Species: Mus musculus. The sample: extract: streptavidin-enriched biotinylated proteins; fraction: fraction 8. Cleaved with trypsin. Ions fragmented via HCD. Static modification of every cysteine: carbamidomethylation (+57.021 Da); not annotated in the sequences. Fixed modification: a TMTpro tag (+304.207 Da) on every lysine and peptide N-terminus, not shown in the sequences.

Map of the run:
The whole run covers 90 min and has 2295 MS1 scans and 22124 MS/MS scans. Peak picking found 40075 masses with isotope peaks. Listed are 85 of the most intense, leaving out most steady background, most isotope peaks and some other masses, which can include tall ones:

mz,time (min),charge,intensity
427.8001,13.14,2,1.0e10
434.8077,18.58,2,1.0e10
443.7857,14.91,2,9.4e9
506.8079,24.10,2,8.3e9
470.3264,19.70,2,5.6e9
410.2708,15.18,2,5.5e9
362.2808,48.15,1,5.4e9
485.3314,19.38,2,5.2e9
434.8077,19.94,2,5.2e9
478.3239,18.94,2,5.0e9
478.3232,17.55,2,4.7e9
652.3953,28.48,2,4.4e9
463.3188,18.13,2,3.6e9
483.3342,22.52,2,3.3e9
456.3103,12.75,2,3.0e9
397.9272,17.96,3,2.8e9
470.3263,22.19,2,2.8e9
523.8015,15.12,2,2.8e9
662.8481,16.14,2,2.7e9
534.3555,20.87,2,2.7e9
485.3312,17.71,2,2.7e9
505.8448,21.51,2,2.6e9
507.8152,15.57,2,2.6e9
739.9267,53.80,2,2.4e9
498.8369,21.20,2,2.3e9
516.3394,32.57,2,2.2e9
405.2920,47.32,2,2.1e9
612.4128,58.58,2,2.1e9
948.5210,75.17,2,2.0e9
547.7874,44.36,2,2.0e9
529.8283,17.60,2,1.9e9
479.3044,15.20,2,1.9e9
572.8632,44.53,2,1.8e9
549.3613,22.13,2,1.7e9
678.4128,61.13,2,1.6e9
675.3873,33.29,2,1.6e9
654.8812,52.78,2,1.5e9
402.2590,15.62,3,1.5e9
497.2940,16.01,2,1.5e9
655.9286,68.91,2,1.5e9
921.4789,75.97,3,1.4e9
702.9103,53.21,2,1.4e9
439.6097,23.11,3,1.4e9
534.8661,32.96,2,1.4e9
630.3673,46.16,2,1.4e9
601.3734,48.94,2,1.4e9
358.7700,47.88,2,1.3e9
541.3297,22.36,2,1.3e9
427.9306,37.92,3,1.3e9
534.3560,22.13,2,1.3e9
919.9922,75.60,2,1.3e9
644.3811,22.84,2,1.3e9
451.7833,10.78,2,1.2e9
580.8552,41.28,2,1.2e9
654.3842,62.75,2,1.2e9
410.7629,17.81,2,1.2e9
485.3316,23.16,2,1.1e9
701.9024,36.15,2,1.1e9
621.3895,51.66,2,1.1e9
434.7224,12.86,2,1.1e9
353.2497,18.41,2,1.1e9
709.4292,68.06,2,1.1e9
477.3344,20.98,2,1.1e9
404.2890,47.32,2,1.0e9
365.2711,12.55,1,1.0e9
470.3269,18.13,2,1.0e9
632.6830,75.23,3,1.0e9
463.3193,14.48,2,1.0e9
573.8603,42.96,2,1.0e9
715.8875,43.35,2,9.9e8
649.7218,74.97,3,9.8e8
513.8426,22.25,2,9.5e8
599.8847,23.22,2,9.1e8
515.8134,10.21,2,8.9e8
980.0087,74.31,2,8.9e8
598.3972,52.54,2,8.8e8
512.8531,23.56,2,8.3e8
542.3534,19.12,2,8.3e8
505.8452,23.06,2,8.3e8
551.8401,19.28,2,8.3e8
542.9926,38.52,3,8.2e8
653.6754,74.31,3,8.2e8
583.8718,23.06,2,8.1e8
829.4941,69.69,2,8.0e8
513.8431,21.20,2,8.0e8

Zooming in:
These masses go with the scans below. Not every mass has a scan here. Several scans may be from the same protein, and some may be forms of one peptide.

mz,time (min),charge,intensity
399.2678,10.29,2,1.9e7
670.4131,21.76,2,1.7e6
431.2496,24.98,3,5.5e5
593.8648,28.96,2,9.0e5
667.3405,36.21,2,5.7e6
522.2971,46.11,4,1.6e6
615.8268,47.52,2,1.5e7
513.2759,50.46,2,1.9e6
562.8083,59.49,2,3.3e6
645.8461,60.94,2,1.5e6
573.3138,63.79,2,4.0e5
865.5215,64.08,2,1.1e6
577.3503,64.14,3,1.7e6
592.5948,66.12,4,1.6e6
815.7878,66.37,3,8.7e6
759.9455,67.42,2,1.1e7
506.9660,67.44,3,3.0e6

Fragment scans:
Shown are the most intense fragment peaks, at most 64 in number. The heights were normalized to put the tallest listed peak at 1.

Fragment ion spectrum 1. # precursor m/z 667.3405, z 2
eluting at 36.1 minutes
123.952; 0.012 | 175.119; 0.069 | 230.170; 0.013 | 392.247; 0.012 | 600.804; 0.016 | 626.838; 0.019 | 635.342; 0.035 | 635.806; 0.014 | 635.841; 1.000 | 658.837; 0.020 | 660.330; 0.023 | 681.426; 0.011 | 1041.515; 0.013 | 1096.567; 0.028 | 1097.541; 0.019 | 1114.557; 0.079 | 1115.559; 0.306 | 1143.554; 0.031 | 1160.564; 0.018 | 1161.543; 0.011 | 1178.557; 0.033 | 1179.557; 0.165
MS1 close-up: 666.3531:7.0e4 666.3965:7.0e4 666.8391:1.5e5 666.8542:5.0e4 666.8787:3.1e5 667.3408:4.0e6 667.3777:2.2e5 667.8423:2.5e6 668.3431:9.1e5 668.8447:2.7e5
Peptide: SLM(ox)FGTSDR
Conf.: low, 60%
Next best: none of these - low, 40%
Protein: Somatotropin (Gh1, P06880), if the peptide is right
Fragment matches:
175.12: y1
392.25: b1
635.34: precursor-CH4SO 2+
658.84: precursor-NH3 2+

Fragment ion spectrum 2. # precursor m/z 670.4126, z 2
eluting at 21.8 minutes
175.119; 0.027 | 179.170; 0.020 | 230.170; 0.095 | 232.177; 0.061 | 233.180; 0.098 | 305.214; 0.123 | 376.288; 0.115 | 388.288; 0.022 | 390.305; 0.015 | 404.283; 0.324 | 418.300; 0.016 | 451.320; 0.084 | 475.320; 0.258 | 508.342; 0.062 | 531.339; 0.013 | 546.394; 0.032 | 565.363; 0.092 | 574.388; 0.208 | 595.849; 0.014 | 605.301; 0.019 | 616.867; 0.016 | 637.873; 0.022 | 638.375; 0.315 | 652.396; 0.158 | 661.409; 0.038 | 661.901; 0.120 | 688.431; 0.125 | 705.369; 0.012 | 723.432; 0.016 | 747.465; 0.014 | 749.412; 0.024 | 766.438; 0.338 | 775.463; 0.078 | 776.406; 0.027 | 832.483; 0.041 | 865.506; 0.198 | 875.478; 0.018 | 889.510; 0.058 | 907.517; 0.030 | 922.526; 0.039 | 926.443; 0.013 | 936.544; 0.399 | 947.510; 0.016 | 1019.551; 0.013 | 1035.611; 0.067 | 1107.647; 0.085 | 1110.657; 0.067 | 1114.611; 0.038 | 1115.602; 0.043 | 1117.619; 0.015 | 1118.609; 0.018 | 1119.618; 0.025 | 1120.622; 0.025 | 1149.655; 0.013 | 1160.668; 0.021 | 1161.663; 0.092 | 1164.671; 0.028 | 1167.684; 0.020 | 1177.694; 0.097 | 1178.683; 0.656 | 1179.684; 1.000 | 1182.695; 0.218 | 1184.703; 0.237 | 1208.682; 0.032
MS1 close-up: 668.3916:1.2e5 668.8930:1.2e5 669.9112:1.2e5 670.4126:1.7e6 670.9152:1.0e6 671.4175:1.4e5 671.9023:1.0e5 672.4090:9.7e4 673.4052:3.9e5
Peptide: VAVNSGGK
Conf.: high, 99%
Protein: E3 ubiquitin-protein ligase HERC2 (Herc2, Q4U2R1)
Fragment matches:
451.32: y1
508.34: y2
565.36: y3
652.40: y4
766.44: y5
865.51: y6
936.54: y7
404.28: b1
475.32: b2
574.39: b3
688.43: b4
775.46: b5
832.48: b6
889.51: b7
749.41: y5-NH3
376.29: a1
546.39: a3
747.47: a5
661.41: precursor-H2O 2+
661.90: precursor-NH3 2+
305.21: cleaved tag

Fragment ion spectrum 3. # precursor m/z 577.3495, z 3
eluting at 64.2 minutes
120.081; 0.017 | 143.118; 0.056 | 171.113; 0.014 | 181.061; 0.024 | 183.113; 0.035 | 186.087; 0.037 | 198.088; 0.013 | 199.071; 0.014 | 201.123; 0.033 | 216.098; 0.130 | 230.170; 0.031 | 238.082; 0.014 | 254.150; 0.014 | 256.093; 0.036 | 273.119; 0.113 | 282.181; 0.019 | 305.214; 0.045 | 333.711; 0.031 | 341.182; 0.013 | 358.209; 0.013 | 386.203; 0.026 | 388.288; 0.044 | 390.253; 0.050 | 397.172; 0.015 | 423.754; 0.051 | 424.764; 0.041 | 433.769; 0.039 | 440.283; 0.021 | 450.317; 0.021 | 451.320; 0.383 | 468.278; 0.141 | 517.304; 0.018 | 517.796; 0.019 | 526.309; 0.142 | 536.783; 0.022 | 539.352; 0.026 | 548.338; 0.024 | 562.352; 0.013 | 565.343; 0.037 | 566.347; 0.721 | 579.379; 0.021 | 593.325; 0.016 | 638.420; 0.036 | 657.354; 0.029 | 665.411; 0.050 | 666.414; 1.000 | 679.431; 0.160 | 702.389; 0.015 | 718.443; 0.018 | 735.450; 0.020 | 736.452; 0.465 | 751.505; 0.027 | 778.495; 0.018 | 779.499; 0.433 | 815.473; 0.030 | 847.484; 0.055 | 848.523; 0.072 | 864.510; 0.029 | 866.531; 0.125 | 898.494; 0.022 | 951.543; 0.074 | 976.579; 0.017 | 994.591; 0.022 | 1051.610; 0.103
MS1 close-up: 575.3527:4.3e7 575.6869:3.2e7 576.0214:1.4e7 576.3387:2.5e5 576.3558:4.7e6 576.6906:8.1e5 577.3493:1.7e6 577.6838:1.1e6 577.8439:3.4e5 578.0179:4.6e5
Peptide: YVVISQGLDK
Conf.: high, 99%
Protein: Prolow-density lipoprotein receptor-related protein 1 (Lrp1, Q91ZX7)
Fragment matches:
451.32: y1
566.35: y2
679.43: y3
736.45: y4
864.51: y5
951.54: y6
468.28: b1
666.41: b3
779.50: b4
866.53: b5
994.59: b6
1051.61: b7
548.34: y2-H2O
718.44: y4-H2O
847.48: y5-NH3
423.75: y5-H2O 2+
848.52: b5-H2O
976.58: b6-H2O
440.28: a1
539.35: a2
638.42: a3
751.51: a4
143.12: int. GL-CO
171.11: int. GL
183.11: int. IS-H2O
186.09: int. QG
198.09: int. SQ-H2O
201.12: int. IS
216.10: int. SQ
273.12: int. SQG
386.20: int. ISQG
305.21: cleaved tag

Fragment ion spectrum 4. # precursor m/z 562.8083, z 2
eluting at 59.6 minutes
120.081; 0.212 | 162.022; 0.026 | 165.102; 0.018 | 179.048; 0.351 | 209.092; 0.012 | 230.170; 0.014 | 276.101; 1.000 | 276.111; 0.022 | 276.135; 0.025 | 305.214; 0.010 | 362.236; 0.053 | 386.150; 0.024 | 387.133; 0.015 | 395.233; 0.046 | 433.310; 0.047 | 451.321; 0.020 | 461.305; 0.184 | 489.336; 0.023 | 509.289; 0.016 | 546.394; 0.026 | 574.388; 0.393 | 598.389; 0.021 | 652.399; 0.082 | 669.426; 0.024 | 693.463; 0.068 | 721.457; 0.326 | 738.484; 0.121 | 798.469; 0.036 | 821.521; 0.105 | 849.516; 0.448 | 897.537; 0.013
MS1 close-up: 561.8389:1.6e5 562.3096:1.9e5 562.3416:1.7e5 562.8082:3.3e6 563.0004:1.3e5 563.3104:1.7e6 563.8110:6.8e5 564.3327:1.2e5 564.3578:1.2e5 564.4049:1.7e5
Peptide: GVLFQPC
Conf.: high, 99%
Protein: Prolow-density lipoprotein receptor-related protein 1 (Lrp1, Q91ZX7)
Fragment matches:
179.05: y1
276.10: y2
362.24: b1
461.31: b2
574.39: b3
721.46: b4
849.52: b5
386.15: y3-H2O
387.13: y3-NH3
433.31: a2
546.39: a3
693.46: a4
821.52: a5
276.14: int. FQ
120.08: F immonium
305.21: cleaved tag

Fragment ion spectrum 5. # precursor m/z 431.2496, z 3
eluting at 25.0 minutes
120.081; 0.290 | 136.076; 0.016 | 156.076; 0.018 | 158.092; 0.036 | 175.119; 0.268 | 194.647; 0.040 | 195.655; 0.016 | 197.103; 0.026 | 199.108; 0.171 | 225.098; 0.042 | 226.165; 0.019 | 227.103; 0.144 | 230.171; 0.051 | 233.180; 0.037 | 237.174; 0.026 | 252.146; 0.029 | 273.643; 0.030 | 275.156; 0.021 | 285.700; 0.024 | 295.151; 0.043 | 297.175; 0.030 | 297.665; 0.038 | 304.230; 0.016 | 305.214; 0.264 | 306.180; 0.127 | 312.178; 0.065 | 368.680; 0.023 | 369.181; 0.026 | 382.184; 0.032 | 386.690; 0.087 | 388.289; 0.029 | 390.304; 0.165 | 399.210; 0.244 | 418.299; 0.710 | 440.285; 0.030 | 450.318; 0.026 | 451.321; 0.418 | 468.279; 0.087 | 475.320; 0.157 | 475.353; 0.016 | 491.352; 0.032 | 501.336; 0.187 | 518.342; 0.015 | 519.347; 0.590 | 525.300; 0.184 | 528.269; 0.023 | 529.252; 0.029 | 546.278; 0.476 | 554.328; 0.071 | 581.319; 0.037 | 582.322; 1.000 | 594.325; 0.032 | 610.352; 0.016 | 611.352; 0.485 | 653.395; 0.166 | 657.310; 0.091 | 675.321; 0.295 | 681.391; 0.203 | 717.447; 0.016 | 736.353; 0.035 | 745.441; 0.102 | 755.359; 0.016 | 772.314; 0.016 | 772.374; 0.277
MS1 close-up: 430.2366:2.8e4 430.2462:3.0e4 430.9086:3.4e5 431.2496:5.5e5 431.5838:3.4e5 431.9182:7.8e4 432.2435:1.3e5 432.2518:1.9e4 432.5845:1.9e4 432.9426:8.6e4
Peptide: LTPEEIER isolated at M+1
Conf.: fairly high, 85%
Next best: none of these - very low, 15%
Protein: Endoplasmic reticulum chaperone BiP (Hspa5, P20029)
Fragment matches:
175.12: y1
546.28: y4
273.64: y4 2+
675.32: y5
772.37: y6
386.69: y6 2+
418.30: b1
519.35: b2
745.44: b4
158.09: y1-NH3
528.27: y4-H2O
529.25: y4-NH3
657.31: y5-H2O
755.36: y6-NH3
501.34: b2-H2O
390.30: a1
491.35: a2

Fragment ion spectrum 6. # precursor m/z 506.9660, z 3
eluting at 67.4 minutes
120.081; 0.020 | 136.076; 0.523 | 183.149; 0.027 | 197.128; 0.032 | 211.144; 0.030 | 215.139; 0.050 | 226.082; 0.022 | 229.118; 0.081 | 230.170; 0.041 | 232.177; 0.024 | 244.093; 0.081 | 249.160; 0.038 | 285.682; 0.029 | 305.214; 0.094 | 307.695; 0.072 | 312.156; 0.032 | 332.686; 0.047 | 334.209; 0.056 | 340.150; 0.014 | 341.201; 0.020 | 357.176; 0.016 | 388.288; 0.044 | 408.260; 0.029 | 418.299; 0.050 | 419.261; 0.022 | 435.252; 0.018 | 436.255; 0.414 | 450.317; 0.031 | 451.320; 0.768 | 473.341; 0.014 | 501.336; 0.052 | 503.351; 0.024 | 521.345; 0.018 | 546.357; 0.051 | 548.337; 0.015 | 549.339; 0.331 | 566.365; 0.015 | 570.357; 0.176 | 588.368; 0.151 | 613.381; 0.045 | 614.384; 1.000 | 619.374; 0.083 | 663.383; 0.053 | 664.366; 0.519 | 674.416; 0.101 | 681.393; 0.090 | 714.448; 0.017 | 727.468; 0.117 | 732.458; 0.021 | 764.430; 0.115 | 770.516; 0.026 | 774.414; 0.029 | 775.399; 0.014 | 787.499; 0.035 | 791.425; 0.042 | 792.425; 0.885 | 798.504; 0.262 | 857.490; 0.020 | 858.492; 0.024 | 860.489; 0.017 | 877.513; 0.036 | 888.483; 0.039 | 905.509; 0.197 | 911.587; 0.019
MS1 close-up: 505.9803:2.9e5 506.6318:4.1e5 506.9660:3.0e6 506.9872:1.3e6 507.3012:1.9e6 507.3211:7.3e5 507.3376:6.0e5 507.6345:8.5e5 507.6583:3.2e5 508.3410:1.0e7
Peptide: MLDQLYK
Conf.: fairly high, 95%
Protein: Plexin-B1 (Plxnb1, Q8CJH3)
Fragment matches:
451.32: y1
614.38: y2
307.70: y2 2+
727.47: y3
436.26: b1
549.34: b2
664.37: b3
792.43: b4
905.51: b5
774.41: b4-H2O
775.40: b4-NH3
888.48: b5-NH3
408.26: a1
521.35: a2
764.43: a4
877.51: a5
229.12: int. LD
244.09: int. DQ
357.18: int. LDQ
136.08: Y immonium
305.21: cleaved tag

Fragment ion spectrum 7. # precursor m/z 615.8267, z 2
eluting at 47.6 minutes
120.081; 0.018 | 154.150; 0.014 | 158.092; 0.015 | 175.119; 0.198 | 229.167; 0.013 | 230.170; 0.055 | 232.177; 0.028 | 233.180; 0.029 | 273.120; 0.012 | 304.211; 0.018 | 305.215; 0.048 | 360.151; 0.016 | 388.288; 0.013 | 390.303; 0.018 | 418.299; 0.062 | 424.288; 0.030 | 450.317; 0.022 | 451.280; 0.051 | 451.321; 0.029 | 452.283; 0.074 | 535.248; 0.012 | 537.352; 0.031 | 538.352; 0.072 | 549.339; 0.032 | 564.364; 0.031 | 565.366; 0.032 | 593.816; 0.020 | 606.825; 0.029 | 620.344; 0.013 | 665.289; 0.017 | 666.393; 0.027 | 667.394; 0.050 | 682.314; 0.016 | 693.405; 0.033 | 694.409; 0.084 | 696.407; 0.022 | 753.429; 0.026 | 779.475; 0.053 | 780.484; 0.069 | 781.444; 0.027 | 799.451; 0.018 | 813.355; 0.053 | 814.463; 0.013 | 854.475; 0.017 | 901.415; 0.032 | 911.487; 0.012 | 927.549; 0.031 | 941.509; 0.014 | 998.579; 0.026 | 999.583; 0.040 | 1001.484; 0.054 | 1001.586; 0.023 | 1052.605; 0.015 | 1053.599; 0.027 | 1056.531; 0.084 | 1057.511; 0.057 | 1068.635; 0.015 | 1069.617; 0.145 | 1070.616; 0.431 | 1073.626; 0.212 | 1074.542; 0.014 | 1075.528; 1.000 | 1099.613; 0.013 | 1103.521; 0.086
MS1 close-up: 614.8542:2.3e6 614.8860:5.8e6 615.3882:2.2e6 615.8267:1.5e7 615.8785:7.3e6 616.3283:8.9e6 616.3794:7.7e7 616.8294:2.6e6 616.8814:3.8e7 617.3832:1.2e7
Peptide: LMFGTSDR
Conf.: high, 99%
Protein: Somatotropin (Gh1, P06880)
Fragment matches:
175.12: y1
535.25: y5
682.31: y6
813.36: y7
418.30: b1
549.34: b2
696.41: b3
753.43: b4
854.48: b5
941.51: b6
1056.53: b7
158.09: y1-NH3
273.12: y2-NH3
360.15: y3-NH3
665.29: y6-NH3
390.30: a1
606.83: precursor-H2O 2+
120.08: F immonium
305.22: cleaved tag

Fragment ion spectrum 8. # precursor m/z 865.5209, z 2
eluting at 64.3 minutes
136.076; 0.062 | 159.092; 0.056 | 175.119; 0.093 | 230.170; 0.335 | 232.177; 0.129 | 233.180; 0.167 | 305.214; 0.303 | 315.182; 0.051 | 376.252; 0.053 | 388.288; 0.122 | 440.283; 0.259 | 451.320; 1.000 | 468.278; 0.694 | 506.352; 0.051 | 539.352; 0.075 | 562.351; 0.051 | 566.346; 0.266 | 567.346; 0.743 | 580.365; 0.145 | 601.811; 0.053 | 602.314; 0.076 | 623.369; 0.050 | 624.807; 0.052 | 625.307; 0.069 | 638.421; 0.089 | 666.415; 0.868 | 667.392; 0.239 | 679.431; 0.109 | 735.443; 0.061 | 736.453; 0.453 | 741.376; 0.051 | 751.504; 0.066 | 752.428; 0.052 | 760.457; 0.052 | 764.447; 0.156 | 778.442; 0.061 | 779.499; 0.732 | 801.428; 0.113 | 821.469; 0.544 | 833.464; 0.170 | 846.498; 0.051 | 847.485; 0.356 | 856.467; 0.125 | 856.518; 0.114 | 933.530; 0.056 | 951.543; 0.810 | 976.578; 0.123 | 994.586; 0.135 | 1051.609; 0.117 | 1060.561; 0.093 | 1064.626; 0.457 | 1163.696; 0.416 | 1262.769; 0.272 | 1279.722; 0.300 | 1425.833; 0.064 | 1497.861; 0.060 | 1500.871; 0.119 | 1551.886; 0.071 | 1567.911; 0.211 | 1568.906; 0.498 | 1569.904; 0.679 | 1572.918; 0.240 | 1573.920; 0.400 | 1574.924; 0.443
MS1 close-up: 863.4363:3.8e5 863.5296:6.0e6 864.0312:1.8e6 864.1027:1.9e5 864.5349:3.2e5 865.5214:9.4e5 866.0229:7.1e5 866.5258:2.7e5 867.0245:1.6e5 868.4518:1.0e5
The same neutral mass as scan 3, at another charge and at about the same time. The peaks in common include scan 3's b4, b6, b7, y1, y2, y3, y4 and y6.
Peptide: YVVISQGLDK
Conf.: high, 99%
Protein: Prolow-density lipoprotein receptor-related protein 1 (Lrp1, Q91ZX7)
Fragment matches:
451.32: y1
566.35: y2
679.43: y3
736.45: y4
951.54: y6
1064.63: y7
1163.70: y8
1262.77: y9
468.28: b1
567.35: b2
666.42: b3
779.50: b4
994.59: b6
1051.61: b7
1279.72: b9
846.50: y5-H2O
847.49: y5-NH3
933.53: y6-H2O
623.37: y9-NH3 2+
976.58: b6-H2O
440.28: a1
539.35: a2
638.42: a3
751.50: a4
856.52: precursor-H2O 2+
136.08: Y immonium
305.21: cleaved tag

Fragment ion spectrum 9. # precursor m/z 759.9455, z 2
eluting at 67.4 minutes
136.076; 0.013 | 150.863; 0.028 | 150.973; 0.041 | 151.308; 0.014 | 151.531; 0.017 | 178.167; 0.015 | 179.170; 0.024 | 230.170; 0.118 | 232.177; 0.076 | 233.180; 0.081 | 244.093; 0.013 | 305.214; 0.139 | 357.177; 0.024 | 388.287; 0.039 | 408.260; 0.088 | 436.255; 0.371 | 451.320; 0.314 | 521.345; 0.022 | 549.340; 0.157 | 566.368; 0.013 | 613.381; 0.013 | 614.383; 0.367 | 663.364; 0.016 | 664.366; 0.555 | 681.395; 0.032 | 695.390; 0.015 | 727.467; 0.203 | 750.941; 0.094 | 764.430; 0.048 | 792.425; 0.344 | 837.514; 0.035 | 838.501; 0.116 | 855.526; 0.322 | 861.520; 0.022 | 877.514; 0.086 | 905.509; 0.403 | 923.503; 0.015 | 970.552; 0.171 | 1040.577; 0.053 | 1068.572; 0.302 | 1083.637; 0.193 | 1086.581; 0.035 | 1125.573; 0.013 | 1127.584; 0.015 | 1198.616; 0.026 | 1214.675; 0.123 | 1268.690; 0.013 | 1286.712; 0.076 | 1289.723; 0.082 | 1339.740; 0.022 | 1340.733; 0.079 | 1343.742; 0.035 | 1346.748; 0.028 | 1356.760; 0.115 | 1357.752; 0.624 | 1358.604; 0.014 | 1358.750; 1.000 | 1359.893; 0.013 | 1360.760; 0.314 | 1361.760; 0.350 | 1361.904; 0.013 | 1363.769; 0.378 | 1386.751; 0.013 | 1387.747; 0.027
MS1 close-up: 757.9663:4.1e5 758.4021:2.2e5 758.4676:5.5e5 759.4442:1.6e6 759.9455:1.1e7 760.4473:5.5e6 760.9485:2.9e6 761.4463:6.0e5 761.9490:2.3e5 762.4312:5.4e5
Same neutral mass as scan 6, at another charge and at about the same time. Recurring here: scan 6's b1, b2, b3, b4, b5, y1, y2 and y3.
Peptide: MLDQLYK
Conf.: high, 99%
Protein: Plexin-B1 (Plxnb1, Q8CJH3)
Fragment matches:
451.32: y1
614.38: y2
727.47: y3
855.53: y4
970.55: y5
1083.64: y6
436.26: b1
549.34: b2
664.37: b3
792.43: b4
905.51: b5
1068.57: b6
837.51: y4-H2O
838.50: y4-NH3
408.26: a1
521.35: a2
764.43: a4
877.51: a5
1040.58: a6
750.94: precursor-H2O 2+
244.09: int. DQ
357.18: int. LDQ
136.08: Y immonium
305.21: cleaved tag

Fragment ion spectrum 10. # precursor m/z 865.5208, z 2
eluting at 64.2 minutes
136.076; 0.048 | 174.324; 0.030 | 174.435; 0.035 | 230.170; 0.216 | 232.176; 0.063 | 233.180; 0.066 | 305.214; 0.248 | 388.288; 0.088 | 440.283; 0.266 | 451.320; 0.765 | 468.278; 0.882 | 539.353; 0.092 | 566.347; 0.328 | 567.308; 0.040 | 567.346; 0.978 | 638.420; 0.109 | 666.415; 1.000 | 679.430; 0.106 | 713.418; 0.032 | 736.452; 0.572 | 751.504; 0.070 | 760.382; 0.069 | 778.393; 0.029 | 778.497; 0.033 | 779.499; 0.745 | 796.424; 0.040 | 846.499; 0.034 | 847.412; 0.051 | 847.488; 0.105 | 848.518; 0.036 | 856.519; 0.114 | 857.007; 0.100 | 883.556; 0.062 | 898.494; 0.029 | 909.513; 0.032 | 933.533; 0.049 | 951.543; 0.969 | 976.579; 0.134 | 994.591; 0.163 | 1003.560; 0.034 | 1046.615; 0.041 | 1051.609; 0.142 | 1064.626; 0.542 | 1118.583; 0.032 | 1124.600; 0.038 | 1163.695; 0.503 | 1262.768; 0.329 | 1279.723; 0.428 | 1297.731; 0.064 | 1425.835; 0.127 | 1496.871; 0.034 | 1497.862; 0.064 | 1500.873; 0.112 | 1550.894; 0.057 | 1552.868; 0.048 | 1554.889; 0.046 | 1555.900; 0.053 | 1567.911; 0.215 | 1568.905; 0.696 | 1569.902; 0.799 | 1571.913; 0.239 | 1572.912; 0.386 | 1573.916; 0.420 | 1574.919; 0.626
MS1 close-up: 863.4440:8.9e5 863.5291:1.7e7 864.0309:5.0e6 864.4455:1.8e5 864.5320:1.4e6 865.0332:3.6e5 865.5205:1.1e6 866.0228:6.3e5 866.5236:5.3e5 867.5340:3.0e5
The same precursor as scan 8 and at about the same time. Shared peaks include that scan's y1, y2, y3, y4, y6, y7, y8 and y9.
Peptide: YVVISQGLDK
Conf.: high, 99%
Protein: Prolow-density lipoprotein receptor-related protein 1 (Lrp1, Q91ZX7)
Fragment matches:
451.32: y1
566.35: y2
679.43: y3
736.45: y4
951.54: y6
1064.63: y7
1163.70: y8
1262.77: y9
468.28: b1
567.35: b2
666.42: b3
779.50: b4
994.59: b6
1051.61: b7
1279.72: b9
846.50: y5-H2O
847.49: y5-NH3
933.53: y6-H2O
1046.62: y7-H2O
848.52: b5-H2O
976.58: b6-H2O
440.28: a1
539.35: a2
638.42: a3
751.50: a4
856.52: precursor-H2O 2+
857.01: precursor-NH3 2+
136.08: Y immonium
305.21: cleaved tag

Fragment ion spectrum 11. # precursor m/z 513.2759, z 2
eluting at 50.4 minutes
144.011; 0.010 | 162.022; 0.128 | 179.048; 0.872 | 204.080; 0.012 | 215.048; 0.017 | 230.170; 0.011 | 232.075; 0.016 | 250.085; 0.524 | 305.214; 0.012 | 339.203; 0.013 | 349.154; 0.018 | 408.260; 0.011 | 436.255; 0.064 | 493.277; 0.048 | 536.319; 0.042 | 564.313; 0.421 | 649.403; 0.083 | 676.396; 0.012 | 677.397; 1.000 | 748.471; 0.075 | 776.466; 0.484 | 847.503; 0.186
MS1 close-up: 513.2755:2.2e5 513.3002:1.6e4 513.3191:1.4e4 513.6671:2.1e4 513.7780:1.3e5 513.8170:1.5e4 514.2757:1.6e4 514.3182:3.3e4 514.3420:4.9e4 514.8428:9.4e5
Peptide: MVAAVAC
Conf.: fairly high, 95%
Protein: Methylcrotonoyl-CoA carboxylase beta chain, mitochondrial (Mccc2, Q3ULD5)
Fragment matches:
179.05: y1
250.09: y2
349.15: y3
436.26: b1
677.40: b4
776.47: b5
847.50: b6
232.08: y2-H2O
408.26: a1
649.40: a4
748.47: a5
305.21: cleaved tag

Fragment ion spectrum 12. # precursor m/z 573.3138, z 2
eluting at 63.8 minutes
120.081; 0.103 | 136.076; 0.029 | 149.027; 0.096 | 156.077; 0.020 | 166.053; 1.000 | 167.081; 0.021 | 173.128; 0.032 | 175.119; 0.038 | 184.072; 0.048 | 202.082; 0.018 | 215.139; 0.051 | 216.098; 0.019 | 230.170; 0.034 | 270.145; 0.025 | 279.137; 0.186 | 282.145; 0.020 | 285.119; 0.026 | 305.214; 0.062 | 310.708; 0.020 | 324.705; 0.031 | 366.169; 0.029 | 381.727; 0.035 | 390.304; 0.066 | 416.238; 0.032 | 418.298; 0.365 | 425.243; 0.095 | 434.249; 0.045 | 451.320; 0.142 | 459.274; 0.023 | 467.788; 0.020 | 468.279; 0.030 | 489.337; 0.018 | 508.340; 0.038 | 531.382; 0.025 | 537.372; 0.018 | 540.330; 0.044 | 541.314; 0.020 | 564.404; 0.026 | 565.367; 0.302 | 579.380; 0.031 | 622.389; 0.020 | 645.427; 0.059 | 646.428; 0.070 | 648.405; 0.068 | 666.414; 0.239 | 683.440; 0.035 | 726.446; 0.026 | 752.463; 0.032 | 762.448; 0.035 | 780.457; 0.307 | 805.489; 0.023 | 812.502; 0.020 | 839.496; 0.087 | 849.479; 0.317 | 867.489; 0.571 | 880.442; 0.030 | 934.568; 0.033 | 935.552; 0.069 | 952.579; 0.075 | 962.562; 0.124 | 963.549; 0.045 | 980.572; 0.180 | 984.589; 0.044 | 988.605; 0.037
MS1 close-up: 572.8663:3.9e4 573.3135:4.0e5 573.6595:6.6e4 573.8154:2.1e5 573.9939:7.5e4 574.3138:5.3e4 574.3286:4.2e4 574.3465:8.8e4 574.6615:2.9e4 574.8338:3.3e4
Peptide: IFTNSLM(ox)
Conf.: high, 99%
Protein: Somatotropin (Gh1, P06880)
Fragment matches:
166.05: y1
279.14: y2
366.17: y3
418.30: b1
565.37: b2
666.41: b3
780.46: b4
867.49: b5
980.57: b6
215.14: y2-CH4SO
648.41: b3-H2O
762.45: b4-H2O
849.48: b5-H2O
962.56: b6-H2O
963.55: b6-NH3
390.30: a1
537.37: a2
752.46: a4
839.50: a5
952.58: a6
541.31: precursor-CH4SO 2+
184.07: int. NS-H2O
202.08: int. NS
216.10: int. TN
120.08: F immonium
305.21: cleaved tag

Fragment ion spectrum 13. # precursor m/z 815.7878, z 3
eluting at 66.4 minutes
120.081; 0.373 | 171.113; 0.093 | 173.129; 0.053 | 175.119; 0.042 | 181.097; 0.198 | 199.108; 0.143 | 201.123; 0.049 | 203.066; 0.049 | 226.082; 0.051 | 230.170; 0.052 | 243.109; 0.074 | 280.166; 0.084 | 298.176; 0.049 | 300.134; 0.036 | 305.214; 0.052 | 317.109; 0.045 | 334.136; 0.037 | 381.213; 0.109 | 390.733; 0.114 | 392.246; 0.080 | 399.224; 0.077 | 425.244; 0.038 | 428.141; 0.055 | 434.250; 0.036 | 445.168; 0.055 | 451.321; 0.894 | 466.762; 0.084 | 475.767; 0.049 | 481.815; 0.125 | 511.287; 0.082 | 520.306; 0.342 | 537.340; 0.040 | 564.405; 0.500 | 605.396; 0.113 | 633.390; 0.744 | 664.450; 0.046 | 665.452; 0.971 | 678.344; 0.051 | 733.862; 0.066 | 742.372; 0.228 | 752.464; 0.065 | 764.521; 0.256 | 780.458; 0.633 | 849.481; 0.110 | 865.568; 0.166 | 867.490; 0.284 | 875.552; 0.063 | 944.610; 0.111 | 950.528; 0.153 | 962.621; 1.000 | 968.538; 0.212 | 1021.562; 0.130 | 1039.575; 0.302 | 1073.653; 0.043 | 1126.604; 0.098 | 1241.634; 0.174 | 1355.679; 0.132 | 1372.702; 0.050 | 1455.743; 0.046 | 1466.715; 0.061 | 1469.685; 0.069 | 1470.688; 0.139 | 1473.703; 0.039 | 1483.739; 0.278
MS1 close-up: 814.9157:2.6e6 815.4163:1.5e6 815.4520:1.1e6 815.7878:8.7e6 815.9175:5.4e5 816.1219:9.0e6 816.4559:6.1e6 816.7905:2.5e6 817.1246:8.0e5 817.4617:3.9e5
Peptide: SQIFSTASDNQPTVTIK
Conf.: high, 99%
Protein: Endoplasmic reticulum chaperone BiP (Hspa5, P20029)
Fragment matches:
451.32: y1
564.41: y2
665.45: y3
764.52: y4
865.57: y5
962.62: y6
481.82: y6 2+
392.25: b1
520.31: b2
633.39: b3
780.46: b4
867.49: b5
968.54: b6
1039.58: b7
1126.60: b8
1241.63: b9
1355.68: b10
1483.74: b11
944.61: y6-H2O
1073.65: y7-NH3
849.48: b5-H2O
950.53: b6-H2O
1021.56: b7-H2O
1466.72: b11-NH3
605.40: a3
752.46: a4
1455.74: a11
171.11: int. PT-CO
173.13: int. TV-CO
181.10: int. PT-H2O
199.11: int. PT
201.12: int. TV
203.07: int. SD
243.11: int. NQ
280.17: int. PTV-H2O
298.18: int. PTV
317.11: int. SDN
399.22: int. PTVT
445.17: int. SDNQ
120.08: F immonium
305.21: cleaved tag

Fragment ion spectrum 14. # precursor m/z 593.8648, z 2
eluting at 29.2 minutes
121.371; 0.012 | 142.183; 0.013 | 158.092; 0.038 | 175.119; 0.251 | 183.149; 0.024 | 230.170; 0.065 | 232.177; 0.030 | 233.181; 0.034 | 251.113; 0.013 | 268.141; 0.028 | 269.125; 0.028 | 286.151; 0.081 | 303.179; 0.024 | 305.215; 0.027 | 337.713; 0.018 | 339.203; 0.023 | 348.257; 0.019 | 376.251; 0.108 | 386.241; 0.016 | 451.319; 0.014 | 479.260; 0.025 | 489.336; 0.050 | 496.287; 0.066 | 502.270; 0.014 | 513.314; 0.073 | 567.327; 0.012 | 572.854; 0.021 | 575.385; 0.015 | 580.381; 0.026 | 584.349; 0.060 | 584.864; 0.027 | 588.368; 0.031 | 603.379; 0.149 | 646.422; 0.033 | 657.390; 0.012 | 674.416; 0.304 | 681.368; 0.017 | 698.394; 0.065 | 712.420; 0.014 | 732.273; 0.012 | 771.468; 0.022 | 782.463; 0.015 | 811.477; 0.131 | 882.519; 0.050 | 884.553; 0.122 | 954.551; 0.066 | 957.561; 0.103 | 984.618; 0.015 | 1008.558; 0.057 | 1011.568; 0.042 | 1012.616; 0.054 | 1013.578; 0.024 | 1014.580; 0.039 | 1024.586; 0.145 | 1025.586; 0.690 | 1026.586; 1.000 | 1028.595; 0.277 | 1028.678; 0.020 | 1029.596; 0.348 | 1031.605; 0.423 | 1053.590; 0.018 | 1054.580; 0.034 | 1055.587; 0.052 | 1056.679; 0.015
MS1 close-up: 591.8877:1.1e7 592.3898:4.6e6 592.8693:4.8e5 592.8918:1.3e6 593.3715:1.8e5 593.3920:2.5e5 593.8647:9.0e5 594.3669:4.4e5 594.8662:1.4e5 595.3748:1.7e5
Peptide: ALNAPIQR
Conf.: high, 99%
Protein: Methylcrotonoyl-CoA carboxylase beta chain, mitochondrial (Mccc2, Q3ULD5)
Fragment matches:
175.12: y1
303.18: y2
513.31: y4
584.35: y5
698.39: y6
811.48: y7
376.25: b1
489.34: b2
603.38: b3
674.42: b4
771.47: b5
884.55: b6
1012.62: b7
158.09: y1-NH3
286.15: y2-NH3
496.29: y4-NH3
567.33: y5-NH3
681.37: y6-NH3
657.39: b4-NH3
348.26: a1
575.39: a3
646.42: a4
984.62: a7
584.86: precursor-H2O 2+
339.20: int. PIQ
305.22: cleaved tag

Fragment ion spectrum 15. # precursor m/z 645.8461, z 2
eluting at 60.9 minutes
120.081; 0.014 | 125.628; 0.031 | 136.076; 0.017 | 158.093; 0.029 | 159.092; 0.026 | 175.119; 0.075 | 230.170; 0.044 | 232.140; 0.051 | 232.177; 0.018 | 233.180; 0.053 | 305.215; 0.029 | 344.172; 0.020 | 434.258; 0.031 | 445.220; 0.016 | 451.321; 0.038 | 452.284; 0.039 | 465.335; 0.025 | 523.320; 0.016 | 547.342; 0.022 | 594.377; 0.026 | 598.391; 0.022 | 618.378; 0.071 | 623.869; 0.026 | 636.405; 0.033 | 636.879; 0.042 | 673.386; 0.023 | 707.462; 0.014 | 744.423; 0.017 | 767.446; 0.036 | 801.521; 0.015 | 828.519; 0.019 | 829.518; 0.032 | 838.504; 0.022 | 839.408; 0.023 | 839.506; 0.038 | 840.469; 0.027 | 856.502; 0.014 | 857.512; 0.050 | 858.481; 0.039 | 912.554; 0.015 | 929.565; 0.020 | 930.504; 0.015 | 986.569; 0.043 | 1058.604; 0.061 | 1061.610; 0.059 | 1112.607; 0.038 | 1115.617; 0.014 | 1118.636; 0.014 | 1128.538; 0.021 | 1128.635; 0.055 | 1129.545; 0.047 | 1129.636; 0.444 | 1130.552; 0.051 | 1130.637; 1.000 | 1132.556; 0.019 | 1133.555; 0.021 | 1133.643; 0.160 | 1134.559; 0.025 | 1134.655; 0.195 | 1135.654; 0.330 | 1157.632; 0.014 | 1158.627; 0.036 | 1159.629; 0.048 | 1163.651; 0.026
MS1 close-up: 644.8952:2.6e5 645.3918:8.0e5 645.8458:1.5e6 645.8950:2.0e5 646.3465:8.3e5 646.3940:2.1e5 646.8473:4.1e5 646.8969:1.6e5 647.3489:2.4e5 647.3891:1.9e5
Peptide: FALMYEGR
Conf.: fairly high, 90%
Protein: Bifunctional 3'-phosphoadenosine 5'-phosphosulfate synthase 2 (Papss2, O88428)
Fragment matches:
175.12: y1
232.14: y2
839.41: y7
452.28: b1
523.32: b2
636.41: b3
767.45: b4
930.50: b5
158.09: y1-NH3
120.08: F immonium
136.08: Y immonium
305.22: cleaved tag

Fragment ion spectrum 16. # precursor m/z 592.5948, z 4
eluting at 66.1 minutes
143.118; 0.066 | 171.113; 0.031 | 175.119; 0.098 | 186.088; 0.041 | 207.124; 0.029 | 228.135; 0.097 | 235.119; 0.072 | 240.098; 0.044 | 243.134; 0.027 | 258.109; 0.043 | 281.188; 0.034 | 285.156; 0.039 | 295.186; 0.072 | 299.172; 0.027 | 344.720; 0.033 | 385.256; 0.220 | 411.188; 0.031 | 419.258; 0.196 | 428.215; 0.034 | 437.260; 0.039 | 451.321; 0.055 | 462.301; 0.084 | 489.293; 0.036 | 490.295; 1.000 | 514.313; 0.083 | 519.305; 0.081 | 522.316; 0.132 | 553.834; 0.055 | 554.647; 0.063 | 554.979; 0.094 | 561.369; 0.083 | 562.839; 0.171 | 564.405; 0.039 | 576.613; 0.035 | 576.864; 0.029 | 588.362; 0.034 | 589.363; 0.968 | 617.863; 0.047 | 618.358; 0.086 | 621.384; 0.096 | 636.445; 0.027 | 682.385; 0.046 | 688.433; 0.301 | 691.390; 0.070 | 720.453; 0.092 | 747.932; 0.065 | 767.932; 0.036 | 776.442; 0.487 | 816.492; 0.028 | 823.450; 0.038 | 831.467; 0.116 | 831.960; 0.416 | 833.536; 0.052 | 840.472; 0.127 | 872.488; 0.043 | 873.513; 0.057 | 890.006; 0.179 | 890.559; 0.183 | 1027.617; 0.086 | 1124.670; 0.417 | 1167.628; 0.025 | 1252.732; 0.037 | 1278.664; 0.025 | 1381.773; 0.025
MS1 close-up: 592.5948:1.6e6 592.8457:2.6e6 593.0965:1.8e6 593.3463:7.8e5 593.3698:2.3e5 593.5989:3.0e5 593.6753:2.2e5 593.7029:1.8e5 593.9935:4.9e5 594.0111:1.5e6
Peptide: NAVVQGLEQPHGLVVHPLR
Conf.: high, 99%
Protein: Prolow-density lipoprotein receptor-related protein 1 (Lrp1, Q91ZX7)
Fragment matches:
175.12: y1
385.26: y3
522.32: y4
621.38: y5
720.45: y6
833.54: y7
890.56: y8
1027.62: y9
514.31: y9 2+
1124.67: y10
562.84: y10 2+
1252.73: y11
1381.77: y12
691.39: y12 2+
747.93: y13 2+
776.44: y14 2+
840.47: y15 2+
890.01: y16 2+
419.26: b1
490.30: b2
589.36: b3
688.43: b4
816.49: b5
873.51: b6
618.36: y11-NH3 2+
682.39: y12-H2O 2+
831.47: y15-H2O 2+
831.96: y15-NH3 2+
462.30: a2
561.37: a3
143.12: int. AV-CO
171.11: int. AV
186.09: int. QG
207.12: int. PH-CO
228.14: int. VQ
235.12: int. PH
240.10: int. EQ-H2O
243.13: int. LE
258.11: int. EQ
285.16: int. VQG
299.17: int. QGL
428.22: int. QGLE

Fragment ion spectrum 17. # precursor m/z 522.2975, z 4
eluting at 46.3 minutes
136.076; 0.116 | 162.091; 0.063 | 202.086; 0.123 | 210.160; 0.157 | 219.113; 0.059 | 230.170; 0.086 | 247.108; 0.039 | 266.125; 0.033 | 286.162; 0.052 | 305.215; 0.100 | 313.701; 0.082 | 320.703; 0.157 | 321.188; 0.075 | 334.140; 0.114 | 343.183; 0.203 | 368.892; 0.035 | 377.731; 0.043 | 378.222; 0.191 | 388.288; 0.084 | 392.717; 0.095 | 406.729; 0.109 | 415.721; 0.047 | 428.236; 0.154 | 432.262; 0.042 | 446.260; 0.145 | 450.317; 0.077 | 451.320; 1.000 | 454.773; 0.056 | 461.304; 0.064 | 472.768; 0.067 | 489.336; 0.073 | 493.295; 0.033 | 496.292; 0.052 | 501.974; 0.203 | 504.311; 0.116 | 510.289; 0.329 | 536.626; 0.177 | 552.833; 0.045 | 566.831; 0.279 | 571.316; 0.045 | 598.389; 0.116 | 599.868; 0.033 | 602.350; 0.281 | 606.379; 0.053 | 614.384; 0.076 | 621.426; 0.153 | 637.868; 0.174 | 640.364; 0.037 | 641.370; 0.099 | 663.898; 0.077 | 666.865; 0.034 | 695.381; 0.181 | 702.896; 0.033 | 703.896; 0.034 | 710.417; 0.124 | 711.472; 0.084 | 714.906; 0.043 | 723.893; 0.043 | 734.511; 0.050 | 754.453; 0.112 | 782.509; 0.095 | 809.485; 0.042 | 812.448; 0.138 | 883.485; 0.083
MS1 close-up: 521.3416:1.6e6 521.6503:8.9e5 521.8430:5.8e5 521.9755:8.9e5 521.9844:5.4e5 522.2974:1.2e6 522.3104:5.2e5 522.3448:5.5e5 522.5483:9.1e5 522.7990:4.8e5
Peptide: AQHLHQLAADT(-h2o)YK
Conf.: fairly high, 85%
Next best: AQHLHQLAAD(-h2o)TYK - very low, 5%
Localization is not certain.
Protein: Somatotropin (Gh1, P06880)
Fragment matches, assuming the first:
451.32: y1
614.38: y2
812.45: y4
406.73: y4 2+
883.49: y5
666.87: y9 2+
504.31: b2
641.37: b3
321.19: b3 2+
754.45: b4
377.73: b4 2+
446.26: b5 2+
510.29: b6 2+
566.83: b7 2+
378.22: b7 3+
602.35: b8 2+
637.87: b9 2+
695.38: b10 2+
219.11: int. T(-h2o)Y-CO
247.11: int. T(-h2o)Y
266.13: int. QH
136.08: Y immonium
305.22: cleaved tag

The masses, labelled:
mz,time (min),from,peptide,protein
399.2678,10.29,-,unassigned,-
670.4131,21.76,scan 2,VAVNSGGK,Herc2
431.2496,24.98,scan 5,LTPEEIER isolated at M+1,Hspa5
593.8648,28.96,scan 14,ALNAPIQR,Mccc2
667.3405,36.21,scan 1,SLM(ox)FGTSDR (uncertain),"Gh1, if the peptide is right"
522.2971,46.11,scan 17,AQHLHQLAADT(-h2o)YK (site uncertain),Gh1
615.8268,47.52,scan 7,LMFGTSDR,Gh1
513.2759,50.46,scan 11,MVAAVAC,Mccc2
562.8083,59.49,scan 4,GVLFQPC,Lrp1
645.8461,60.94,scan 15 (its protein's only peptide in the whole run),FALMYEGR,Papss2 (rests on one peptide)
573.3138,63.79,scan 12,IFTNSLM(ox),Gh1
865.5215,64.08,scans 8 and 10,YVVISQGLDK,Lrp1
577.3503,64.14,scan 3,YVVISQGLDK,Lrp1
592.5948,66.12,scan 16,NAVVQGLEQPHGLVVHPLR,Lrp1
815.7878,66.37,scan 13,SQIFSTASDNQPTVTIK,Hspa5
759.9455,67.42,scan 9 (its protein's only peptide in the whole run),MLDQLYK,Plxnb1 (rests on one peptide)
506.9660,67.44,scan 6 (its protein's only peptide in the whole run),MLDQLYK,Plxnb1 (rests on one peptide)

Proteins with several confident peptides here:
- Scans 3, 4, 8, 10 and 16: 3 peptides of Prolow-density lipoprotein receptor-related protein 1 (Lrp1, Q91ZX7). These scans cover residues 1696-1714, 2001-2010 and 2655-2661 of its 4545 residues.
- Scans 5 and 13: 2 peptides of Endoplasmic reticulum chaperone BiP (Hspa5, P20029). These scans cover residues 449-465 and 534-541 of its 655 residues.
- Scans 7, 12 and 17: 3 peptides of Somatotropin (Gh1, P06880). These scans cover residues 43-55 and 121-133 of its 216 residues. Scan 1 may belong here too.
- Scans 11 and 14: 2 peptides of Methylcrotonoyl-CoA carboxylase beta chain, mitochondrial (Mccc2, Q3ULD5). These scans cover residues 425-431 and 548-555 of its 563 residues.